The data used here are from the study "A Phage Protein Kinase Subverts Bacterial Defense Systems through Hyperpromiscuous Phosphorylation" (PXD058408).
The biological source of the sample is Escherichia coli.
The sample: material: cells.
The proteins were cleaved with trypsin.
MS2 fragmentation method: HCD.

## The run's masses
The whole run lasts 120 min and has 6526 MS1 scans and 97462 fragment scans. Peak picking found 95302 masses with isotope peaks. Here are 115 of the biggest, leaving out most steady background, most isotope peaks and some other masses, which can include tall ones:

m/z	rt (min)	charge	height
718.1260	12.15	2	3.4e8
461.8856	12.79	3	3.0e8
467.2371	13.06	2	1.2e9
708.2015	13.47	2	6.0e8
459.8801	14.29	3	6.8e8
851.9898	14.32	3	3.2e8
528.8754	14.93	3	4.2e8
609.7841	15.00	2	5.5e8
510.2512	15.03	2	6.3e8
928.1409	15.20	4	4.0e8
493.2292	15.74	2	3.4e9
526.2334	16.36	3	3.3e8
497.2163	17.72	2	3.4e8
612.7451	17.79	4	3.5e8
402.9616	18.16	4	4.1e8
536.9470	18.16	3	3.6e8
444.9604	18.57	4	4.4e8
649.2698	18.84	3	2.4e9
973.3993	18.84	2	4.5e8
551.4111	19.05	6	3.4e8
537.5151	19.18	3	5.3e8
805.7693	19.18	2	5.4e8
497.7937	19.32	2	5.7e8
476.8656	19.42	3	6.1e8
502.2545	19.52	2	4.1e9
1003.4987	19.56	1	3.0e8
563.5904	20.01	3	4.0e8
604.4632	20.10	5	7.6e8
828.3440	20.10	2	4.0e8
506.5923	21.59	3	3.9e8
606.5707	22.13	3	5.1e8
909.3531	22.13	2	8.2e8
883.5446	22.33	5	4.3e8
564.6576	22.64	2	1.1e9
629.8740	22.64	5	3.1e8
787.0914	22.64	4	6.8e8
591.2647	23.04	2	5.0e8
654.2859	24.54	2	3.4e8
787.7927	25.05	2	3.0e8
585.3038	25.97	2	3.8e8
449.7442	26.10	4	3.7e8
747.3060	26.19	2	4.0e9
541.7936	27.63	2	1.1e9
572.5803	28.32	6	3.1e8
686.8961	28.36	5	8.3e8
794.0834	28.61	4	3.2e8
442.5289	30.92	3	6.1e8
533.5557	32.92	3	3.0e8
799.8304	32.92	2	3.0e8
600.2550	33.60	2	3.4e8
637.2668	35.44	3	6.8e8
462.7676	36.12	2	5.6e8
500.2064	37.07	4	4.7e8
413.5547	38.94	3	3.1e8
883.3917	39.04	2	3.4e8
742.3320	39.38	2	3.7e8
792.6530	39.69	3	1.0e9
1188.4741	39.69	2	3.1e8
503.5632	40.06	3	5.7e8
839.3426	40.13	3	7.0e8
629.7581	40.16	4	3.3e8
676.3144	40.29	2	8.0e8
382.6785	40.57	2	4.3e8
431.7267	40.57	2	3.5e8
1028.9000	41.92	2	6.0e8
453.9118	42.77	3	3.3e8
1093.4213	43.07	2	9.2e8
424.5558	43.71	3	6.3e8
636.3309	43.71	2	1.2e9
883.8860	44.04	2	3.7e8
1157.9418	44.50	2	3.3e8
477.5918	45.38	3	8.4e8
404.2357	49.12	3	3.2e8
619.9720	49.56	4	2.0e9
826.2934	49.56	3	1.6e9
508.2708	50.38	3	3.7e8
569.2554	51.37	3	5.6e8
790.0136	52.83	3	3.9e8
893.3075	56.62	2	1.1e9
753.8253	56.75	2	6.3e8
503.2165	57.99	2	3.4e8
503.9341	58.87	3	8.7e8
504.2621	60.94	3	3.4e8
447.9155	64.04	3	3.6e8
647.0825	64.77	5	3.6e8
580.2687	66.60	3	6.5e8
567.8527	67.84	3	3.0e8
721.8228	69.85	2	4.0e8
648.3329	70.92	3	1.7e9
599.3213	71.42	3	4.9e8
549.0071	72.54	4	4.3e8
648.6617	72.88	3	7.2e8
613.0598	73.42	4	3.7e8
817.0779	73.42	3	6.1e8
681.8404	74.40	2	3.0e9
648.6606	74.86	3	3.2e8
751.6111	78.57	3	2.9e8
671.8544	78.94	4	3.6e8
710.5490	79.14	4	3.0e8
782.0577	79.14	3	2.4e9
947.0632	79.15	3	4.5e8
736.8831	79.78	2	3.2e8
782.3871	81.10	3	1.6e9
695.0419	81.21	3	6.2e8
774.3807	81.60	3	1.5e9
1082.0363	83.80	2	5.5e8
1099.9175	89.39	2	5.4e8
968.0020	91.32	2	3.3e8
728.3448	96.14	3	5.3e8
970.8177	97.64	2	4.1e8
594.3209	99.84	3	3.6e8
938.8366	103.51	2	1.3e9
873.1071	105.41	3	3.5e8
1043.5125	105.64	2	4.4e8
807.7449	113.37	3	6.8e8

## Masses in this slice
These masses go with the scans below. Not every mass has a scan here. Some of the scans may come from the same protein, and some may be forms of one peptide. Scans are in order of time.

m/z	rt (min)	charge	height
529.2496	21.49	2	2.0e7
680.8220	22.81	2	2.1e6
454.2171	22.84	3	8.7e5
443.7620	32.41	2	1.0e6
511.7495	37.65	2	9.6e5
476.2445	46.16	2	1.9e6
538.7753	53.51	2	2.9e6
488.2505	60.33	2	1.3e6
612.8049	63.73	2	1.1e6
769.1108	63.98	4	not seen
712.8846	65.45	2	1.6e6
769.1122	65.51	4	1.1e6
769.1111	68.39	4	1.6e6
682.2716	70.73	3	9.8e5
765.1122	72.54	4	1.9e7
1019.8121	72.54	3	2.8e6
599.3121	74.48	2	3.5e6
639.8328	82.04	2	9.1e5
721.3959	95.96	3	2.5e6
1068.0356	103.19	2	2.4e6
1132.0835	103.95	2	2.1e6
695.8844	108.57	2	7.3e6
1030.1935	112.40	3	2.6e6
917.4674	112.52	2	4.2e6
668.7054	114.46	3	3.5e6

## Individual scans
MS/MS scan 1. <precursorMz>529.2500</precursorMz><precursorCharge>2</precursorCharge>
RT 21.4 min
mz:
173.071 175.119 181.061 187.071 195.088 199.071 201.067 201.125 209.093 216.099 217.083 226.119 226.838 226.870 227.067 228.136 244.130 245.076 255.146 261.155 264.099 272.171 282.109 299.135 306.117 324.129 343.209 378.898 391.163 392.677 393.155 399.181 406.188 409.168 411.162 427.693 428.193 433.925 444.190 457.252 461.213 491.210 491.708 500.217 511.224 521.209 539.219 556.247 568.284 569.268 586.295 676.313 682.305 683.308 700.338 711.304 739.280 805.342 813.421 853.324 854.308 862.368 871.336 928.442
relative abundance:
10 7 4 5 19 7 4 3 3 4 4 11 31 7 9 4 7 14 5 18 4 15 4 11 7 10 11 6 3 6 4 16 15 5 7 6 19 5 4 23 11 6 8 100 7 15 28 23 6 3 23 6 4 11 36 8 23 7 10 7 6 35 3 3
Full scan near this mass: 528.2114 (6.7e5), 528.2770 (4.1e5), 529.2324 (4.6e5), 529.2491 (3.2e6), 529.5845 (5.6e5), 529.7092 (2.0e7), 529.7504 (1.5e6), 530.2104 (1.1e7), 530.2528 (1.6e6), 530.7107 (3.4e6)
Peak assignments:
175.119 → y1
272.171 → y2
343.209 → y3
457.252 → y4
586.295 → y5
700.338 → y6
813.421 → y7
928.442 → y8
245.076 → b2
255.146 → y2-NH3
568.284 → y5-H2O
569.268 → y5-NH3
683.308 → y6-NH3
227.067 → b2-H2O
217.083 → a2
Call: EDLNENAPR (near certain)

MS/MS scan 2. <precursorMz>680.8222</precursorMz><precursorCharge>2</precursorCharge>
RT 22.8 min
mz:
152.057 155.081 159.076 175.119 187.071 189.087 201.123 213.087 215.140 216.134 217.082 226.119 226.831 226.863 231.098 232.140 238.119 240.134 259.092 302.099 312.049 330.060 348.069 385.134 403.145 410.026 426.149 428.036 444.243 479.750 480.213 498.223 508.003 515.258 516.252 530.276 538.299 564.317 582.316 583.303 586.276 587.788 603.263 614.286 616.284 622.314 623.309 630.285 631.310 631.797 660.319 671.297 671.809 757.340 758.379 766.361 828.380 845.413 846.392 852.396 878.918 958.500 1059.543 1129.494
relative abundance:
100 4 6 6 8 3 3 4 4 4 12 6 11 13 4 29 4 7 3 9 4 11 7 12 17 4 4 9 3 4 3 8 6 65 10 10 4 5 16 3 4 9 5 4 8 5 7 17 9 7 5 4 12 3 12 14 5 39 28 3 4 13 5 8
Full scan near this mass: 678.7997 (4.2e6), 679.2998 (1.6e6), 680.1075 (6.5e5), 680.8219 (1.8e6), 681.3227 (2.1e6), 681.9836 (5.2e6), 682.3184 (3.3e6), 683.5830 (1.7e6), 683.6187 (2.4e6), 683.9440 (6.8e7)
Peak assignments:
175.119 → y1
232.140 → y2
515.258 → y5
630.285 → y6
758.379 → y7
845.413 → y8
958.500 → y9
479.750 → y9++
1059.543 → y10
530.276 → y10++
587.788 → y11++
623.309 → y12++
187.071 → b2
302.099 → b3
403.145 → b4
603.263 → b6
846.392 → b8
1129.494 → b11
385.134 → b4-H2O
498.223 → b5-H2O
828.380 → b8-H2O
159.076 → a2
189.087 → internal DT-CO
201.123 → internal LS
213.087 → internal DP
215.140 → internal TL
216.134 → internal SK
217.082 → internal DT
444.243 → internal LSKD
Call: DADTLSKDPADGR (near certain)

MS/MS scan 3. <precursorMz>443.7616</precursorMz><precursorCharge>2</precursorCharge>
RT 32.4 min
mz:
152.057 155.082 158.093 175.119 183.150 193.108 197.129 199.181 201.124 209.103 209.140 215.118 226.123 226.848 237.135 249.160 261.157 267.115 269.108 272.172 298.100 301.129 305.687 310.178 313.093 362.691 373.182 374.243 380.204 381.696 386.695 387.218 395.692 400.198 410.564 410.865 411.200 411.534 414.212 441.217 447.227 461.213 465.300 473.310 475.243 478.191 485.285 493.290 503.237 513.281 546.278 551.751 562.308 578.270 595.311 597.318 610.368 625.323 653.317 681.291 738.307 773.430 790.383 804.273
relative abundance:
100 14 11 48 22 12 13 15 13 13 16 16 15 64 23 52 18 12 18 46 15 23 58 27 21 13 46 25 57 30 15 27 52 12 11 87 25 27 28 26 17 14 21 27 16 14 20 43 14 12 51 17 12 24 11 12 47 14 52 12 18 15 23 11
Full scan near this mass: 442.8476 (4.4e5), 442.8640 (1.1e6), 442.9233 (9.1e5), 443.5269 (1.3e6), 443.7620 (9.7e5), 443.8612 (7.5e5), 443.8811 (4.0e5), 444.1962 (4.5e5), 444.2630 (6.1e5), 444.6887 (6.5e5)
Peak assignments:
261.157 → y2
374.243 → y3
473.310 → y4
610.368 → y5
305.687 → y5++
773.430 → y6
387.218 → y6++
414.212 → b3
513.281 → b4
249.160 → a2
485.285 → a4
Call: LYHVLNK (near certain)

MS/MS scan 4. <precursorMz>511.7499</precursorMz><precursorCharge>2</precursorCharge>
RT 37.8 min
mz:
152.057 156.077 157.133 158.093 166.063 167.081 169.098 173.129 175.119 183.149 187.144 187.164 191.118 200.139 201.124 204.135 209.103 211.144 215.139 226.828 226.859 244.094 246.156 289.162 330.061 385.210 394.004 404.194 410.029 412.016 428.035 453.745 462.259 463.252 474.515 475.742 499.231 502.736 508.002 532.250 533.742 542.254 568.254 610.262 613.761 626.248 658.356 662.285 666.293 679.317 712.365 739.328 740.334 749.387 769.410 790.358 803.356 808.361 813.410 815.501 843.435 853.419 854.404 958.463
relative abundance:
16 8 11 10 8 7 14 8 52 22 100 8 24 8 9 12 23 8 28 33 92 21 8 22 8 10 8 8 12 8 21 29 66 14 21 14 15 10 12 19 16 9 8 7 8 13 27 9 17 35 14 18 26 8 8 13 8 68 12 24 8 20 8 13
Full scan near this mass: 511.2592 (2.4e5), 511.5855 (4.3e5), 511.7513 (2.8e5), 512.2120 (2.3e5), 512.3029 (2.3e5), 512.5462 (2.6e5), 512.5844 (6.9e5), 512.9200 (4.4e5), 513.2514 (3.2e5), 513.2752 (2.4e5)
Peak assignments:
175.119 → y1
289.162 → y2
404.194 → y3
532.250 → y4
679.317 → y5
808.361 → y6
215.139 → b2
158.093 → y1-NH3
662.285 → y5-NH3
187.144 → a2
Call: TLEFQDNR (near certain)

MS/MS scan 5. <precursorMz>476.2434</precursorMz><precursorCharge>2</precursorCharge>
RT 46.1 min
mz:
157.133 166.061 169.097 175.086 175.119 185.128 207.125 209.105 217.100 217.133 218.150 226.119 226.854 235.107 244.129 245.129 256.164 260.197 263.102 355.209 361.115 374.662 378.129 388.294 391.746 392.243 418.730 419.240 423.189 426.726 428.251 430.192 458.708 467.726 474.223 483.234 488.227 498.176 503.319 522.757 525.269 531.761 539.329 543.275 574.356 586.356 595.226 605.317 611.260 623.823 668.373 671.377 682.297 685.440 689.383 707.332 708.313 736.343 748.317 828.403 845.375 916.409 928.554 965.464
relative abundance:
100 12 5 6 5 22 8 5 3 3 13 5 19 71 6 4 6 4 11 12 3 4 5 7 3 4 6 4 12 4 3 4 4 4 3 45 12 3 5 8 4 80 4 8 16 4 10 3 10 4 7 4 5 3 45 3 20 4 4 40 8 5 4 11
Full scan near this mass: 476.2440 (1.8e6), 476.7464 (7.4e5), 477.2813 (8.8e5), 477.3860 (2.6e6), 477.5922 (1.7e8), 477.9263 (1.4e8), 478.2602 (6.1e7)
Peak assignments:
260.197 → y2
388.294 → y3
503.319 → y4
574.356 → y5
689.383 → y6
418.730 → y7++
263.102 → b2
378.129 → b3
671.377 → y6-H2O
235.107 → a2
467.726 → prec-NH3++
428.251 → internal ADKL
430.192 → internal DADK
Call: DFDADKLK (near certain)

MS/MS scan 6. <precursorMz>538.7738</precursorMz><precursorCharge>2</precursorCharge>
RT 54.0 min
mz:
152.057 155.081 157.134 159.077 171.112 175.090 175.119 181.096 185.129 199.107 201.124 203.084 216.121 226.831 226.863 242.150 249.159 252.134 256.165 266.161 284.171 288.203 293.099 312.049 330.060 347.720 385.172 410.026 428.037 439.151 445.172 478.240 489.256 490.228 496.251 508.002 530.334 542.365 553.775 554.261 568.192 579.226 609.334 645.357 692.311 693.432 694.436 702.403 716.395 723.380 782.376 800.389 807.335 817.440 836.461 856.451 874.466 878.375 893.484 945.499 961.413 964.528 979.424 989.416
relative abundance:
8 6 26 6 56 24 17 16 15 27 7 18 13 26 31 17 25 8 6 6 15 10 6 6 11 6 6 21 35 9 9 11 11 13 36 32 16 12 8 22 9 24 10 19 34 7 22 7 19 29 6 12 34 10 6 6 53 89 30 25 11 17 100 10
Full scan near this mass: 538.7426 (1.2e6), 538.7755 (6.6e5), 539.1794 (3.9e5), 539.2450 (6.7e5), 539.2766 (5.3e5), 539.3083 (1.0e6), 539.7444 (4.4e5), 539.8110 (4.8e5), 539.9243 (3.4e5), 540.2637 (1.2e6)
Peak assignments:
175.119 → y1
288.203 → y2
530.334 → y4
645.357 → y5
716.395 → y6
817.440 → y7
874.466 → y8
945.499 → y9
203.084 → b2
856.451 → y8-H2O
175.090 → a2
Call: MAGTADIEIR (near certain)
Likely interfering peptide: IAGINIPDHK (2+, m/z 539.31): b2 185.129, b3 242.150, y2 284.171, y4 496.251, y5 609.334, y6 723.380, y7 836.461, y8 893.484, y9 964.528

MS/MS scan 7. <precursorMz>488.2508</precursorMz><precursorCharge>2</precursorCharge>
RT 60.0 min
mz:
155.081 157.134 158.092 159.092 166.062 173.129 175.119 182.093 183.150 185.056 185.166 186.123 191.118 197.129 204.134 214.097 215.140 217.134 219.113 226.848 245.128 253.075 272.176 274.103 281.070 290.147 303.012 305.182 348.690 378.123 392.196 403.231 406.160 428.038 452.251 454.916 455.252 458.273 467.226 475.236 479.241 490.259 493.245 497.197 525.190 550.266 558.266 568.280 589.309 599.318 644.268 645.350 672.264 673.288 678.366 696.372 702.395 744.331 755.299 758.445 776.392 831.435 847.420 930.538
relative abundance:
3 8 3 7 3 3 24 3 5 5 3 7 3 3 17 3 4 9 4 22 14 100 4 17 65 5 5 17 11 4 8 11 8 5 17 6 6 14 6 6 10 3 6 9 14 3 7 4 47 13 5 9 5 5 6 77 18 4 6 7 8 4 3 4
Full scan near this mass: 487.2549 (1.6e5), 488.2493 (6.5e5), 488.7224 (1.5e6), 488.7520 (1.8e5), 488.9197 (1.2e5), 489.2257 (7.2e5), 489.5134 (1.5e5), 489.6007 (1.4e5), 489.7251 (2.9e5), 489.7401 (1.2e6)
Peak assignments:
175.119 → y1
290.147 → y2
403.231 → y3
589.309 → y4
702.395 → y5
831.435 → y6
274.103 → b3
158.092 → y1-NH3
479.241 → prec-H2O++
159.092 → Imm-W
Call: SGEIWIDR (near certain)

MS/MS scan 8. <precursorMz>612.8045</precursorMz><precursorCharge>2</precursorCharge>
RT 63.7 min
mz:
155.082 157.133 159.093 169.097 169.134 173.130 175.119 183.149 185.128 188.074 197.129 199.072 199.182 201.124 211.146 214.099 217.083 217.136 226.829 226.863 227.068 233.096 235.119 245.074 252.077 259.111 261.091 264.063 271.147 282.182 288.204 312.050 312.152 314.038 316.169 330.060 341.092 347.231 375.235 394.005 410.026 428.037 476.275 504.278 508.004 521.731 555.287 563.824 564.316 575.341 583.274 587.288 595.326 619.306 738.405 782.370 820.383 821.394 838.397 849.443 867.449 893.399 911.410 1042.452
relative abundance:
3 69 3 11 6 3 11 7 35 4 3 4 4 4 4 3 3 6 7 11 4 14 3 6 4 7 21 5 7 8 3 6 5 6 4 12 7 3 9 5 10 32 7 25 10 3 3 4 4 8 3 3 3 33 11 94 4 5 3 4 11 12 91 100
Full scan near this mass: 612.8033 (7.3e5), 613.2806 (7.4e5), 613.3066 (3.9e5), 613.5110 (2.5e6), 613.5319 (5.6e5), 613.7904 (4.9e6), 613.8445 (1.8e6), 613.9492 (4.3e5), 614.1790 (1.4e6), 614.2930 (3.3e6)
Peak assignments:
347.231 → y3
476.275 → y4
575.341 → y5
738.405 → y6
867.449 → y7
245.074 → b2
849.443 → y7-H2O
227.068 → b2-H2O
217.083 → a2
Call: EDIEYVESIK (very likely)
Likely interfering peptide: ALMEYDESLR (2+, m/z 613.79): y1 175.119, b2 185.128, y2 288.204, b3 316.169, y3 375.235, y4 504.278, y5 619.306, y6 782.370, y7 911.410, y8 1042.452

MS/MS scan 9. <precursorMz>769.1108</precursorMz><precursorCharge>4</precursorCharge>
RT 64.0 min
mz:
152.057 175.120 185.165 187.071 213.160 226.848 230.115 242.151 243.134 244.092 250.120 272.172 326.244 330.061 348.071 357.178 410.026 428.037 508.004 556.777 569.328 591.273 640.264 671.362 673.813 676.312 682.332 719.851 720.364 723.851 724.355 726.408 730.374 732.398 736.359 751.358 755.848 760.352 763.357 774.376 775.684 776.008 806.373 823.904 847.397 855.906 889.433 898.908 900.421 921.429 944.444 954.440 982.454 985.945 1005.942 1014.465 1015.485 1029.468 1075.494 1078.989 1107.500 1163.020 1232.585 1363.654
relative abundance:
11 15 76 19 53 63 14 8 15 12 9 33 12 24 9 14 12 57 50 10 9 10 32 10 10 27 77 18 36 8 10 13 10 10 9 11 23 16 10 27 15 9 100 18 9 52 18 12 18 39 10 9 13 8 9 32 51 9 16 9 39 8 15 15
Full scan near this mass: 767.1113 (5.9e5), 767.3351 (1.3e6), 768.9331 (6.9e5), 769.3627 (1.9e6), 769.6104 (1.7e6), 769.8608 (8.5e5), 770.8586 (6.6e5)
Peak assignments:
175.120 → y1
676.312 → y6
1015.485 → y9
1363.654 → y12
682.332 → y12++
755.848 → y13++
806.373 → y14++
855.906 → y15++
921.429 → y16++
985.945 → y17++
1014.465 → y18++
1078.989 → y19++
1107.500 → y20++
954.440 → y25+++
213.160 → b2
326.244 → b3
569.328 → b5
732.398 → b6
1232.585 → b11
673.813 → y12-NH3++
723.851 → y13-CH4SO++
774.376 → y14-CH4SO++
823.904 → y15-CH4SO++
847.397 → y15-NH3++
889.433 → y16-CH4SO++
1005.942 → y18-NH3++
1075.494 → y20-CH4SO++
1163.020 → y21-NH3++
185.165 → a2
187.071 → internal GE
243.134 → internal IE
244.092 → internal EN
357.178 → internal IEN
724.355 → y13-CH4SO++ iso1
Call: LVIENYQGEGEMVTM(ox)PNHPNKPEMGSR (near certain)

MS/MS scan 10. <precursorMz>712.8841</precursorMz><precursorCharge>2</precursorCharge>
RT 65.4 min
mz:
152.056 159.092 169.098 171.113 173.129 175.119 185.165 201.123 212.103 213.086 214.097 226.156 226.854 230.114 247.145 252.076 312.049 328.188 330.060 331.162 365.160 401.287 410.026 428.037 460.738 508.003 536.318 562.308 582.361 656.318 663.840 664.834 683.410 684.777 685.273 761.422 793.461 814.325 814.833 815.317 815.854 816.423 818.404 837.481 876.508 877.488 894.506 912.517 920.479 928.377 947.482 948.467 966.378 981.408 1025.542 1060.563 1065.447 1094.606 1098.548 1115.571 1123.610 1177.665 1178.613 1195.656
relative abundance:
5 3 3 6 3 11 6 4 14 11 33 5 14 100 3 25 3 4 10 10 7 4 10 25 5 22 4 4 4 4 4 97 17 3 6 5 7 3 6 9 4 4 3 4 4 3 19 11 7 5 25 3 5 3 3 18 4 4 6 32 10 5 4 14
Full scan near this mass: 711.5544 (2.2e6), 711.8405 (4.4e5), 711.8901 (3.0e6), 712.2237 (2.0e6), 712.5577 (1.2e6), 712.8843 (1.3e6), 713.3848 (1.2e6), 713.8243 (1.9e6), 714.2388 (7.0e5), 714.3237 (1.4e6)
Peak assignments:
230.114 → y2
331.162 → y3
912.517 → y9
1123.610 → y11
562.308 → y11++
171.113 → b2
1094.606 → b11
1195.656 → b12
212.103 → y2-H2O
213.086 → y2-NH3
894.506 → y9-H2O
1178.613 → b12-NH3
536.318 → internal PNPKV
582.361 → internal PKVGTV
Call: GLMPNPKVGTVTPN (very likely)

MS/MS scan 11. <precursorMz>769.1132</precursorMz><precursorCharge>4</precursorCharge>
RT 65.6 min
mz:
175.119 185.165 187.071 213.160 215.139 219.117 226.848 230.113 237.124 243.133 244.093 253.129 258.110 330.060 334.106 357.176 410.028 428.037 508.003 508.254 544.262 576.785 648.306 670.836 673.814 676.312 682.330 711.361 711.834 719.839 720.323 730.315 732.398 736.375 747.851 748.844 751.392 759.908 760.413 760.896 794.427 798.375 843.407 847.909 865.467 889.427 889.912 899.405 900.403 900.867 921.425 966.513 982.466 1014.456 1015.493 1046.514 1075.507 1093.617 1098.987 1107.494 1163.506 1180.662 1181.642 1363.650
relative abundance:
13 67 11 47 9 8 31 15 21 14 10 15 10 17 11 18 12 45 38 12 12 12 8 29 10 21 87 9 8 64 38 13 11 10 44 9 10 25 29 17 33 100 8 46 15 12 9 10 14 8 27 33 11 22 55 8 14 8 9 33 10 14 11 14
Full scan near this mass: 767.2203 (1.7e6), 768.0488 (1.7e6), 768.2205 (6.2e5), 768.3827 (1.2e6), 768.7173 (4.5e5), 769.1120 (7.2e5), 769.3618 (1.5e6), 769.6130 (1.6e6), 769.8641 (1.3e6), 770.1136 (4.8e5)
Same precursor as scan 9, but 2 min later. A modification may sit on another residue here, which would move the fragments between the two sites. Recurring here: scan 9's y1, y6, y9, y12, y12++, y16++, y18++ and y20++.
Peak assignments:
175.119 → y1
676.312 → y6
1015.493 → y9
508.254 → y9++
576.785 → y10++
1363.650 → y12
682.330 → y12++
747.851 → y13++
798.375 → y14++
847.909 → y15++
921.425 → y16++
1014.456 → y18++
1107.494 → y20++
213.160 → b2
732.398 → b6
1046.514 → b9
673.814 → y12-NH3++
889.427 → y16-CH4SO++
982.466 → y18-CH4SO++
1098.987 → y20-NH3++
185.165 → a2
187.071 → internal GE
215.139 → internal IE-CO
243.133 → internal IE
244.093 → internal EN
334.106 → internal GEM(ox)
357.176 → internal IEN
Call: LVIENYQGEGEM(ox)VTMPNHPNKPEMGSR (near certain)

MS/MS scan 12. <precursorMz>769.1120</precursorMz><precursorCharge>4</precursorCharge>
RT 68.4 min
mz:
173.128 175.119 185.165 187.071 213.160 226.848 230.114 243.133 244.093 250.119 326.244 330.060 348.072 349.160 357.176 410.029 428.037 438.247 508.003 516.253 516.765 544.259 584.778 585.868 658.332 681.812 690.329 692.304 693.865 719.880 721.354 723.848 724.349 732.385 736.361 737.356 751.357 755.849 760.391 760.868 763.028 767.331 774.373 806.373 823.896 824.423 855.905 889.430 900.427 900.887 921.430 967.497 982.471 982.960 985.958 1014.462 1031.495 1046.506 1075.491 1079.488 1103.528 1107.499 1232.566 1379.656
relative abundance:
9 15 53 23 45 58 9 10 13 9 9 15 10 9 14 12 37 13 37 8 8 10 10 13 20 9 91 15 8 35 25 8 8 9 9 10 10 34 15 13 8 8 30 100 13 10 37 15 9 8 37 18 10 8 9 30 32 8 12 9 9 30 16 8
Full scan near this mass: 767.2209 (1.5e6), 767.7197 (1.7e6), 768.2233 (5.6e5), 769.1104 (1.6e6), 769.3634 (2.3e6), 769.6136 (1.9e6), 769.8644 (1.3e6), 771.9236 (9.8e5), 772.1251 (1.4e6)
Same precursor as scan 9, but 4 min later. A modification may sit on another residue here, which would move the fragments between the two sites. Shared peaks include scan 9's y1, y13++, y14++, y15++, y16++, y17++, y18++ and y20++.
Peak assignments:
175.119 → y1
692.304 → y6
1031.495 → y9
516.253 → y9++
584.778 → y10++
1379.656 → y12
690.329 → y12++
755.849 → y13++
806.373 → y14++
855.905 → y15++
921.430 → y16++
985.958 → y17++
1014.462 → y18++
1107.499 → y20++
213.160 → b2
326.244 → b3
732.385 → b6
1046.506 → b9
1103.528 → b10
1232.566 → b11
967.497 → y9-CH4SO
658.332 → y12-CH4SO++
681.812 → y12-NH3++
723.848 → y13-CH4SO++
774.373 → y14-CH4SO++
889.430 → y16-CH4SO++
1075.491 → y20-CH4SO++
185.165 → a2
187.071 → internal GE
243.133 → internal IE
244.093 → internal EN
349.160 → internal PNH
357.176 → internal IEN
724.349 → y13-CH4SO++ iso1
Call: LVIENYQGEGEMVTMPNHPNKPEM(ox)GSR (near certain)

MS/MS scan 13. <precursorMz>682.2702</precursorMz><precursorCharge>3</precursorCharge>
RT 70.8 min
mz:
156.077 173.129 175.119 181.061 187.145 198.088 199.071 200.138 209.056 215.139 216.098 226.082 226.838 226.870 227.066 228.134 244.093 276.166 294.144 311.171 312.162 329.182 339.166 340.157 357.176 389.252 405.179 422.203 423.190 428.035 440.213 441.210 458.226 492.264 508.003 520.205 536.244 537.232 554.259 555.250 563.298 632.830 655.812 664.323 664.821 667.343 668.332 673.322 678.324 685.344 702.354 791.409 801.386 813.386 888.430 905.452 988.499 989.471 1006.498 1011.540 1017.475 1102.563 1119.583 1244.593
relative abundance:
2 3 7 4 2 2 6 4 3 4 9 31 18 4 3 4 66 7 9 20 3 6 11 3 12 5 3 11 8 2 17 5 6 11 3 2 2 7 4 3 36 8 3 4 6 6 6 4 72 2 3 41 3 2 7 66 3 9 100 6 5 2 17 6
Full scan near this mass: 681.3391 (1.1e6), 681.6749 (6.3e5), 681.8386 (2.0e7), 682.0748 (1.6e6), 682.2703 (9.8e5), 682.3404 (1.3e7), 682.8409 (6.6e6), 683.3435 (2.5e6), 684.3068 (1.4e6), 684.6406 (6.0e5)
Peak assignments: none
Call: no reliable match

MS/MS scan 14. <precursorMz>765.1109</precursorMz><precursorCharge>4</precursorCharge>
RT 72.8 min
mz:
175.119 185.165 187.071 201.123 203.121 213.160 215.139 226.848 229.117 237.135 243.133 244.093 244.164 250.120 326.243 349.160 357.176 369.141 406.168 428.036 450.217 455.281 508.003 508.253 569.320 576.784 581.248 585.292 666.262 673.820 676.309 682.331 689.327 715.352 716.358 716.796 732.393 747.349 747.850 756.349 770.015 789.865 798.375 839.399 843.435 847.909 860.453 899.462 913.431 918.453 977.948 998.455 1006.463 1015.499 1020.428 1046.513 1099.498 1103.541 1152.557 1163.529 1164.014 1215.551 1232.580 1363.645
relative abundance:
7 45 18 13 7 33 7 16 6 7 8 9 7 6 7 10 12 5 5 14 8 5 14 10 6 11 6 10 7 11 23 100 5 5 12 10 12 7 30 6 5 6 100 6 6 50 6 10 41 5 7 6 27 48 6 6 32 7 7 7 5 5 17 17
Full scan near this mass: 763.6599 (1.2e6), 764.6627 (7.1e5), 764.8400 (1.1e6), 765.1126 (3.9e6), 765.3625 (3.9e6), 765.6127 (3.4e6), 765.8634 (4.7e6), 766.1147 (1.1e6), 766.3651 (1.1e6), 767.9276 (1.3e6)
Compared with scan 9, the neutral mass is about 16.00 Da lighter. Shared peaks include scan 9's b2, b3, b6, b11, y1, y6, y9 and y12++. Moved by the same mass, divided by the ion's charge: that scan's y13++ to 747.850, y14++ to 798.375, y15++ to 847.909, y16++ to 913.431, y17++ to 977.948.
Peak assignments:
175.119 → y1
450.217 → y4
676.309 → y6
918.453 → y8
1015.499 → y9
508.253 → y9++
1152.557 → y10
576.784 → y10++
682.331 → y12++
747.850 → y13++
798.375 → y14++
847.909 → y15++
913.431 → y16++
977.948 → y17++
1006.463 → y18++
1099.498 → y20++
1163.529 → y21++
213.160 → b2
326.243 → b3
455.281 → b4
732.393 → b6
860.453 → b7
1046.513 → b9
1103.541 → b10
1232.580 → b11
673.820 → y12-NH3++
789.865 → y14-NH3++
839.399 → y15-NH3++
899.462 → b8-H2O
1215.551 → b11-NH3
185.165 → a2
187.071 → internal GE
201.123 → internal VT
215.139 → internal IE-CO
243.133 → internal IE
244.093 → internal EN
349.160 → internal PNH
357.176 → internal IEN
Call: LVIENYQGEGEMVTMPNHPNKPEMGSR (near certain)

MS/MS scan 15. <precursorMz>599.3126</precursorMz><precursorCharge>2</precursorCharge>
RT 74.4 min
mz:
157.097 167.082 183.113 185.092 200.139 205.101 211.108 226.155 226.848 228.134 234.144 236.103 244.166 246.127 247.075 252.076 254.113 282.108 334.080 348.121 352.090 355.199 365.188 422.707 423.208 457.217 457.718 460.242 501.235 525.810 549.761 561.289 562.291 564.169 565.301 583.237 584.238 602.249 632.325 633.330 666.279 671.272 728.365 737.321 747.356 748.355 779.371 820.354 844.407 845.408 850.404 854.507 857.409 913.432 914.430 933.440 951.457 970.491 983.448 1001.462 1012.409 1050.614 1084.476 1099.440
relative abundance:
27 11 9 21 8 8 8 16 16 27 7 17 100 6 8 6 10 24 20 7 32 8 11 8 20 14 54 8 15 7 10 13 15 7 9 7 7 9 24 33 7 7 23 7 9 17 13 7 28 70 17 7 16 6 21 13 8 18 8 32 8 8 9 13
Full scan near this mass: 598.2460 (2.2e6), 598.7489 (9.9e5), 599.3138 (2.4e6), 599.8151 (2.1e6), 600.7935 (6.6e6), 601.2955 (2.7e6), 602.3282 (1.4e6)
Peak assignments:
234.144 → y2
365.188 → y3
565.301 → y5
728.365 → y6
857.409 → y7
970.491 → y8
228.134 → b2
633.330 → b5
211.108 → b2-NH3
200.139 → a2
Call: LNLEYTVMSK (near certain)

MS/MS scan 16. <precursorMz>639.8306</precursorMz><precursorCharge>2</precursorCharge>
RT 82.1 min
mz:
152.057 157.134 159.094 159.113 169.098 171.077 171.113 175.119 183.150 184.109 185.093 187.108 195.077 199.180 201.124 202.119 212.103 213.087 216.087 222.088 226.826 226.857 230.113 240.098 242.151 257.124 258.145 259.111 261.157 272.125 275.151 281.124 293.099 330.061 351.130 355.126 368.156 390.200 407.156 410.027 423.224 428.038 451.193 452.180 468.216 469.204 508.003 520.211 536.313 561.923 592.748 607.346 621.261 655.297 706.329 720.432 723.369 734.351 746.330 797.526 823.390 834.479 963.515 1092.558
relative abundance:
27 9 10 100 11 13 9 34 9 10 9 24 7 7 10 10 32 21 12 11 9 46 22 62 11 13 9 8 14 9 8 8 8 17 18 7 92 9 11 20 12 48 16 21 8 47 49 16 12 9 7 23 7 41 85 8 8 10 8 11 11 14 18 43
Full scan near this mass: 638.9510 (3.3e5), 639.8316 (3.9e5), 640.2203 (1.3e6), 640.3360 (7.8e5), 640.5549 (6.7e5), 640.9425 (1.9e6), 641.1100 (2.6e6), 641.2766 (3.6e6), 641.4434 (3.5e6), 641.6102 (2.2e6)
Peak assignments:
423.224 → y3
536.313 → y4
607.346 → y5
720.432 → y6
834.479 → y7
963.515 → y8
1092.558 → y9
187.108 → b2
258.145 → y2-H2O
169.098 → b2-H2O
655.297 → b6-NH3
159.113 → a2
390.200 → internal LFE
Call: SVEENLALFEK (near certain)

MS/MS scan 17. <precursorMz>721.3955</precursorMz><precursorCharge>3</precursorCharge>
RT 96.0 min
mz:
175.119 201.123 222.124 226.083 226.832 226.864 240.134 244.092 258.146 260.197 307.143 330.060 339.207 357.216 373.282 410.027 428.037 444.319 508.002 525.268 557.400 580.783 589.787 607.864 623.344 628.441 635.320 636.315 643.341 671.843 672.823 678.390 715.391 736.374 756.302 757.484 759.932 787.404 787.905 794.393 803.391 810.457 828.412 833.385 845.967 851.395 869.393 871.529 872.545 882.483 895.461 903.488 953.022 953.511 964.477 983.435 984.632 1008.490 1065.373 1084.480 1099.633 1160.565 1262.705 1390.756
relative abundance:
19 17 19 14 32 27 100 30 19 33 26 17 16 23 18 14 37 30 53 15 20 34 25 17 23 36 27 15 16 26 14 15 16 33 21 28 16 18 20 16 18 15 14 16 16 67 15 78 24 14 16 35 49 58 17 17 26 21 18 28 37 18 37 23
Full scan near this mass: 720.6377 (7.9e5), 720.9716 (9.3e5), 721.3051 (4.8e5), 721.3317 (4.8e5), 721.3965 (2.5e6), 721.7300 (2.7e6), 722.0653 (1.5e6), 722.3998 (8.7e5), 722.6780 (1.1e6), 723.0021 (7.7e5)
Peak assignments:
260.197 → y2
373.282 → y3
444.319 → y4
557.400 → y5
628.441 → y6
757.484 → y7
871.529 → y8
1099.633 → y10
1262.705 → y11
1390.756 → y12
759.932 → y13++
810.457 → y14++
845.967 → y15++
903.488 → y16++
953.022 → y17++
258.146 → b2
357.216 → b3
589.787 → b10++
803.391 → b14++
895.461 → b16++
623.344 → y11-NH3++
240.134 → b2-H2O
339.207 → b3-H2O
525.268 → b5-H2O
882.483 → b8-H2O
1160.565 → b10-H2O
580.783 → b10-H2O++
794.393 → b14-H2O++
715.391 → prec-H2O+++
226.083 → internal NE-H2O
244.092 → internal NE
Call: EKVDATKQYDINEAIALLK (near certain)

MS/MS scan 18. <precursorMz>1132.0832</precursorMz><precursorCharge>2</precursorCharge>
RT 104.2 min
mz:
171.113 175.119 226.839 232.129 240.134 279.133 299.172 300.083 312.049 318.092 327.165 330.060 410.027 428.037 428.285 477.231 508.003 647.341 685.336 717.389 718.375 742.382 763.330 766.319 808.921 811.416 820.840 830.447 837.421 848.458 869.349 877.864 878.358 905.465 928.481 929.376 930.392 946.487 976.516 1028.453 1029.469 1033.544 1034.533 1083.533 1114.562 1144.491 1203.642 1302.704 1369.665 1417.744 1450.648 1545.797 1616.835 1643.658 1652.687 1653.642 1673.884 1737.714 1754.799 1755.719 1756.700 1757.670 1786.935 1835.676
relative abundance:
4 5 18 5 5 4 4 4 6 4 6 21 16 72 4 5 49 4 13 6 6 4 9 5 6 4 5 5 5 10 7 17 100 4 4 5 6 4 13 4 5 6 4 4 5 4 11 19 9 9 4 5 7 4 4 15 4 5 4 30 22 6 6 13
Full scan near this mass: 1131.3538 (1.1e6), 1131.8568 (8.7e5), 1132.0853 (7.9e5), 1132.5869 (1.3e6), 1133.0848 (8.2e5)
Peak assignments:
232.129 → y2
477.231 → y5
647.341 → y7
718.375 → y8
428.285 → b4
848.458 → b8
905.465 → b9
976.516 → b10
1033.544 → b11
1203.642 → b13
1302.704 → b14
1417.744 → b15
1545.797 → b16
1616.835 → b17
808.921 → b17++
1673.884 → b18
837.421 → b18++
1786.935 → b19
830.447 → b8-H2O
928.481 → b20-H2O++
299.172 → internal AGVA
Call: KVSISTTMGAGVAVDQAGLSASVN (near certain)

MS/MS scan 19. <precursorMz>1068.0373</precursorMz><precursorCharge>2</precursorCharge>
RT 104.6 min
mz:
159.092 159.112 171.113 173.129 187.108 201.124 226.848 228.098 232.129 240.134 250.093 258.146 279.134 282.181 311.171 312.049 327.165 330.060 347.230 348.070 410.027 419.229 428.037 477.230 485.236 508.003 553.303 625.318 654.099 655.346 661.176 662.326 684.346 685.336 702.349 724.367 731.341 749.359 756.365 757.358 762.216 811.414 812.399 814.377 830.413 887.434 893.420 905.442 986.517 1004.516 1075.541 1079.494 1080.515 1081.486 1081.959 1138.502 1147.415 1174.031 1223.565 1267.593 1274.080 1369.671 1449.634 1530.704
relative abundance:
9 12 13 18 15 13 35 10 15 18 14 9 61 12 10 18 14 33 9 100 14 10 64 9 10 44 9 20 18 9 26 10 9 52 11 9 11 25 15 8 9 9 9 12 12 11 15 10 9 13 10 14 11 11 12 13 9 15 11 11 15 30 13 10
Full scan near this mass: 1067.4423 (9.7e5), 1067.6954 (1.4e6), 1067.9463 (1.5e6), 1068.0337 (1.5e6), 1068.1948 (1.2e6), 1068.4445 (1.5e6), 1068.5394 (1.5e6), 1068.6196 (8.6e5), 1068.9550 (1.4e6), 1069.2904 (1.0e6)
Relative to scan 18, this peptide measures about 128.09 Da lighter. The peaks in common include scan 18's y2 and y5. Moved by the same mass: scan 18's b11 to 905.442 (b10 here), b13 to 1075.541 (b12 here).
Peak assignments:
232.129 → y2
477.230 → y5
187.108 → b2
905.442 → b10
1004.516 → b11
1075.541 → b12
282.181 → b3-H2O
702.349 → b7-H2O
830.413 → b9-H2O
887.434 → b10-H2O
159.112 → a2
Call: VSISTTMGAGVAVDQAGLSASVN (very likely)

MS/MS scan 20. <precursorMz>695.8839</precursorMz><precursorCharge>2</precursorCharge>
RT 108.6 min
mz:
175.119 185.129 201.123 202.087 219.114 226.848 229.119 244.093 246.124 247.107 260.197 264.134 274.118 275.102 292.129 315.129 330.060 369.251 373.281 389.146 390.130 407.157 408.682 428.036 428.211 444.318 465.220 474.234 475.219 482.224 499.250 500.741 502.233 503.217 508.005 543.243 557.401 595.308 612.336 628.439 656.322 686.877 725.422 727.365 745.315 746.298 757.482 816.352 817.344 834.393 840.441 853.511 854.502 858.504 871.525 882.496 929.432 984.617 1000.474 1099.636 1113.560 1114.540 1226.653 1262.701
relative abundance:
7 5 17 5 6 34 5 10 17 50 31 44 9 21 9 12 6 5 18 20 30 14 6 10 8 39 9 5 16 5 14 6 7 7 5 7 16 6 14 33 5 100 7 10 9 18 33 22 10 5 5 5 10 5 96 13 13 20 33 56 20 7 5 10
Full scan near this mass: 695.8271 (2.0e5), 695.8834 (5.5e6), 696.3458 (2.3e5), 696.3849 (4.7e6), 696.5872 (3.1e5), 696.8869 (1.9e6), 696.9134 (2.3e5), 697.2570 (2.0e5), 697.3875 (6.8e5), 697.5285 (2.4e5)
Relative to scan 17, this peptide measures about 771.41 Da lighter. Recurring here: that scan's y3, y4, y5, y6, y7, y8, y10 and y11.
Peak assignments:
260.197 → y2
373.281 → y3
444.318 → y4
557.401 → y5
628.439 → y6
757.482 → y7
871.525 → y8
984.617 → y9
1099.636 → y10
1262.701 → y11
292.129 → b2
407.157 → b3
853.511 → y8-H2O
854.502 → y8-NH3
274.118 → b2-H2O
275.102 → b2-NH3
389.146 → b3-H2O
390.130 → b3-NH3
502.233 → b4-H2O
503.217 → b4-NH3
745.315 → b6-H2O
746.298 → b6-NH3
816.352 → b7-H2O
817.344 → b7-NH3
929.432 → b8-H2O
1000.474 → b9-H2O
1113.560 → b10-H2O
1114.540 → b10-NH3
1226.653 → b11-H2O
264.134 → a2
686.877 → prec-H2O++
185.129 → internal AI
201.123 → internal DI-CO
229.119 → internal DI
244.093 → internal NE
315.129 → internal NEA
369.251 → internal AIAL
428.211 → internal INEA
Call: QYDINEAIALLK (near certain)

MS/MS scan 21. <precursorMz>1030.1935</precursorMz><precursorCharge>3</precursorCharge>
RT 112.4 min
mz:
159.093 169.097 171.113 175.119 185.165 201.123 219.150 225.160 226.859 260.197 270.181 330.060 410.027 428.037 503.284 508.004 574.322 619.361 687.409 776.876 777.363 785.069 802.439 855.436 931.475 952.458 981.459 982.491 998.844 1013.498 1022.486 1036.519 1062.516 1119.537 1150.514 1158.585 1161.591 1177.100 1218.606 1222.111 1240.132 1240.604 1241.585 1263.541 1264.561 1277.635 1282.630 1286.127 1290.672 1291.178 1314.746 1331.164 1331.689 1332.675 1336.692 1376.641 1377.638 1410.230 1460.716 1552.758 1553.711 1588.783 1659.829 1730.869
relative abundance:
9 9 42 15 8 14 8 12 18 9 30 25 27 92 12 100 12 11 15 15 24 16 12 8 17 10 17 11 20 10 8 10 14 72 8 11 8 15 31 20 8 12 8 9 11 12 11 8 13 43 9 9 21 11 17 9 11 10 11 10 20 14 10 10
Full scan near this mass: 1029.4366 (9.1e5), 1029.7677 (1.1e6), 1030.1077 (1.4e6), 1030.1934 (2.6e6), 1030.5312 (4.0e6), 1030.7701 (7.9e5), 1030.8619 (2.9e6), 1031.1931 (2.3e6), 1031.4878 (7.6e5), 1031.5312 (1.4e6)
Peak assignments:
260.197 → y2
503.284 → y4
574.322 → y5
687.409 → y6
802.439 → y7
931.475 → y8
1062.516 → y9
1119.537 → y10
1218.606 → y11
1331.689 → y12
1588.783 → y15
1659.829 → y16
1730.869 → y17
1222.111 → y25++
171.113 → b2
270.181 → b3
1277.635 → y26-NH3++
Call: VAVFTQGANAEAAKAAGAELVGMEDLADQIK (near certain)

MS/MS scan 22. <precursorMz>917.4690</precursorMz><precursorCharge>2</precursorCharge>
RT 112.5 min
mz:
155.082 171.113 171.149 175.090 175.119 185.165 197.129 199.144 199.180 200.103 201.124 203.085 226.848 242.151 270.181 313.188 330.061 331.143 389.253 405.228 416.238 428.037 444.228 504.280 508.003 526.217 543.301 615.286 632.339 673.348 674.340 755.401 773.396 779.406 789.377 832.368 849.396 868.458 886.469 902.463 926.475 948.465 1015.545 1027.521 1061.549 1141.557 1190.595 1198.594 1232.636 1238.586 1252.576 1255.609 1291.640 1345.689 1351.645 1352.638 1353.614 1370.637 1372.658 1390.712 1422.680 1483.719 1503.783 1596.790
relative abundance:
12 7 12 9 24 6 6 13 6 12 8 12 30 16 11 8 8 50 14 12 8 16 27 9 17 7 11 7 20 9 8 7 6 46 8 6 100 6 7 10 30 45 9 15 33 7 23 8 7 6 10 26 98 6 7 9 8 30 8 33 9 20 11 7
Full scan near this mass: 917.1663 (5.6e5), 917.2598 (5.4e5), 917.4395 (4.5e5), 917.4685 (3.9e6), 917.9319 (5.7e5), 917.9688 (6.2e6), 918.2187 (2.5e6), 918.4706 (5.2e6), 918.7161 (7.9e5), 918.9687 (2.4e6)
Peak assignments:
175.119 → y1
405.228 → y3
849.396 → y7
948.465 → y8
1061.549 → y9
1190.595 → y10
1291.640 → y11
1390.712 → y12
1503.783 → y13
203.085 → b2
331.143 → b3
444.228 → b4
543.301 → b5
773.396 → b7
886.469 → b8
832.368 → y7-NH3
868.458 → b8-H2O
175.090 → a2
197.129 → internal VP
200.103 → internal AQ
201.124 → internal VT
242.151 → internal QL
313.188 → internal AQL
Call: MAQLVTELVPTMDMVR (near certain)

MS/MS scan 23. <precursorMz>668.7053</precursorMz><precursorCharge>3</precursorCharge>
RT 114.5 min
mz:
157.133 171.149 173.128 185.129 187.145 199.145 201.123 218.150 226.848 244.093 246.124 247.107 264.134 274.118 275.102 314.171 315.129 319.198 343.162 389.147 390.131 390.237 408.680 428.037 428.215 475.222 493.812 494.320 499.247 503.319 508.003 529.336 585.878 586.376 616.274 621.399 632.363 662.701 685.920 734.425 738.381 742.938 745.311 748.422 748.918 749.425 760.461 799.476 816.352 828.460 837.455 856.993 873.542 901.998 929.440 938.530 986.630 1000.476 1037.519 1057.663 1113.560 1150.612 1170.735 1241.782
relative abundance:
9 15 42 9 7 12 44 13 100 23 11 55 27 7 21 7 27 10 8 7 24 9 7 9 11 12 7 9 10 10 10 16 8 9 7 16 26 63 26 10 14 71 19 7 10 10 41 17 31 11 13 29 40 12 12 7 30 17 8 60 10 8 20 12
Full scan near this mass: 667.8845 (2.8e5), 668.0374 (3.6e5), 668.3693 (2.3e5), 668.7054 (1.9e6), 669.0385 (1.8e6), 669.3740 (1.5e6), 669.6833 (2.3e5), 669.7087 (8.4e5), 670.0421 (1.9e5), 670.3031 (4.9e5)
Relative to scan 20, the neutral mass is about 613.34 Da heavier. Shifted by that mass: scan 20's y2 to 873.542 (y8 here), y3 to 986.630 (y9 here), y4 to 1057.663 (y10 here), y5 to 1170.735 (y11 here), y6 to 1241.782 (y12 here).
Peak assignments:
218.150 → y2
319.198 → y3
390.237 → y4
503.319 → y5
632.363 → y6
760.461 → y7
873.542 → y8
986.630 → y9
493.812 → y9++
1057.663 → y10
529.336 → y10++
1170.735 → y11
585.878 → y11++
1241.782 → y12
621.399 → y12++
685.920 → y13++
742.938 → y14++
799.476 → y15++
856.993 → y16++
938.530 → y17++
201.123 → y2-NH3
734.425 → y14-NH3++
274.118 → b2-H2O
275.102 → b2-NH3
389.147 → b3-H2O
390.131 → b3-NH3
616.274 → b5-H2O
745.311 → b6-H2O
816.352 → b7-H2O
929.440 → b8-H2O
1000.476 → b9-H2O
1113.560 → b10-H2O
264.134 → a2
662.701 → prec-H2O+++
157.133 → internal AI-CO
185.129 → internal AI
244.093 → internal NE
314.171 → internal EAI
315.129 → internal NEA
343.162 → internal DIN
428.215 → internal INEA
586.376 → y11++ iso1
Call: QYDINEAIALLKELATAK (near certain)

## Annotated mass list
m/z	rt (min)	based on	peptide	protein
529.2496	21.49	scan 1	EDLNENAPR	glnS
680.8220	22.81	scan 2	DADTLSKDPADGR	glnS
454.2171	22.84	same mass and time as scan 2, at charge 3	DADTLSKDPADGR	glnS
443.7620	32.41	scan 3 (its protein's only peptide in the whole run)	LYHVLNK	yfcG (rests on one peptide)
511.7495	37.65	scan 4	TLEFQDNR	glnS
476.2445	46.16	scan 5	DFDADKLK	rplA
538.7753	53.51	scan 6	MAGTADIEIR	gmhA
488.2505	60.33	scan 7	SGEIWIDR	glnS
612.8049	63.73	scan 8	EDIEYVESIK	glnS
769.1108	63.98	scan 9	LVIENYQGEGEMVTM(ox)PNHPNKPEMGSR	glnS
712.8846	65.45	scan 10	GLMPNPKVGTVTPN	rplA
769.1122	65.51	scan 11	LVIENYQGEGEM(ox)VTMPNHPNKPEMGSR	glnS
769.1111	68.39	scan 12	LVIENYQGEGEMVTMPNHPNKPEM(ox)GSR	glnS
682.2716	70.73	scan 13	not assigned	-
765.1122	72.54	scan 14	LVIENYQGEGEMVTMPNHPNKPEMGSR	glnS
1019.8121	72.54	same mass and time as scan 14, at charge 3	LVIENYQGEGEMVTMPNHPNKPEMGSR	glnS
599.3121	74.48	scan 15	LNLEYTVMSK	glnS
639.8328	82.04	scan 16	SVEENLALFEK	glnS
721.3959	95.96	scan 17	EKVDATKQYDINEAIALLK	rplA
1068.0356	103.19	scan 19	VSISTTMGAGVAVDQAGLSASVN	rplA
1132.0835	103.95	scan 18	KVSISTTMGAGVAVDQAGLSASVN	rplA
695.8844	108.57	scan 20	QYDINEAIALLK	rplA
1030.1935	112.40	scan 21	VAVFTQGANAEAAKAAGAELVGMEDLADQIK	rplA
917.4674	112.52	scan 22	MAQLVTELVPTMDMVR	hemL
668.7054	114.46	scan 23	QYDINEAIALLKELATAK	rplA

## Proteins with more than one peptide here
- Scans 1, 2, 4, 7, 8, 9, 11, 12, 14, 15 and 16: 8 peptides of Glutamine--tRNA ligase (glnS, P00962). These scans cover residues 74-83, 150-160, 231-238, 262-271, 334-342, 352-378, 383-390 and 439-451 of its 554 residues.
- Scans 5, 10, 17, 18, 19, 20, 21 and 23: 8 peptides of Large ribosomal subunit protein uL1 (rplA, P0A7L2). These scans cover residues 13-37, 75-105, 135-148, 179-186 and 211-234 of its 234 residues.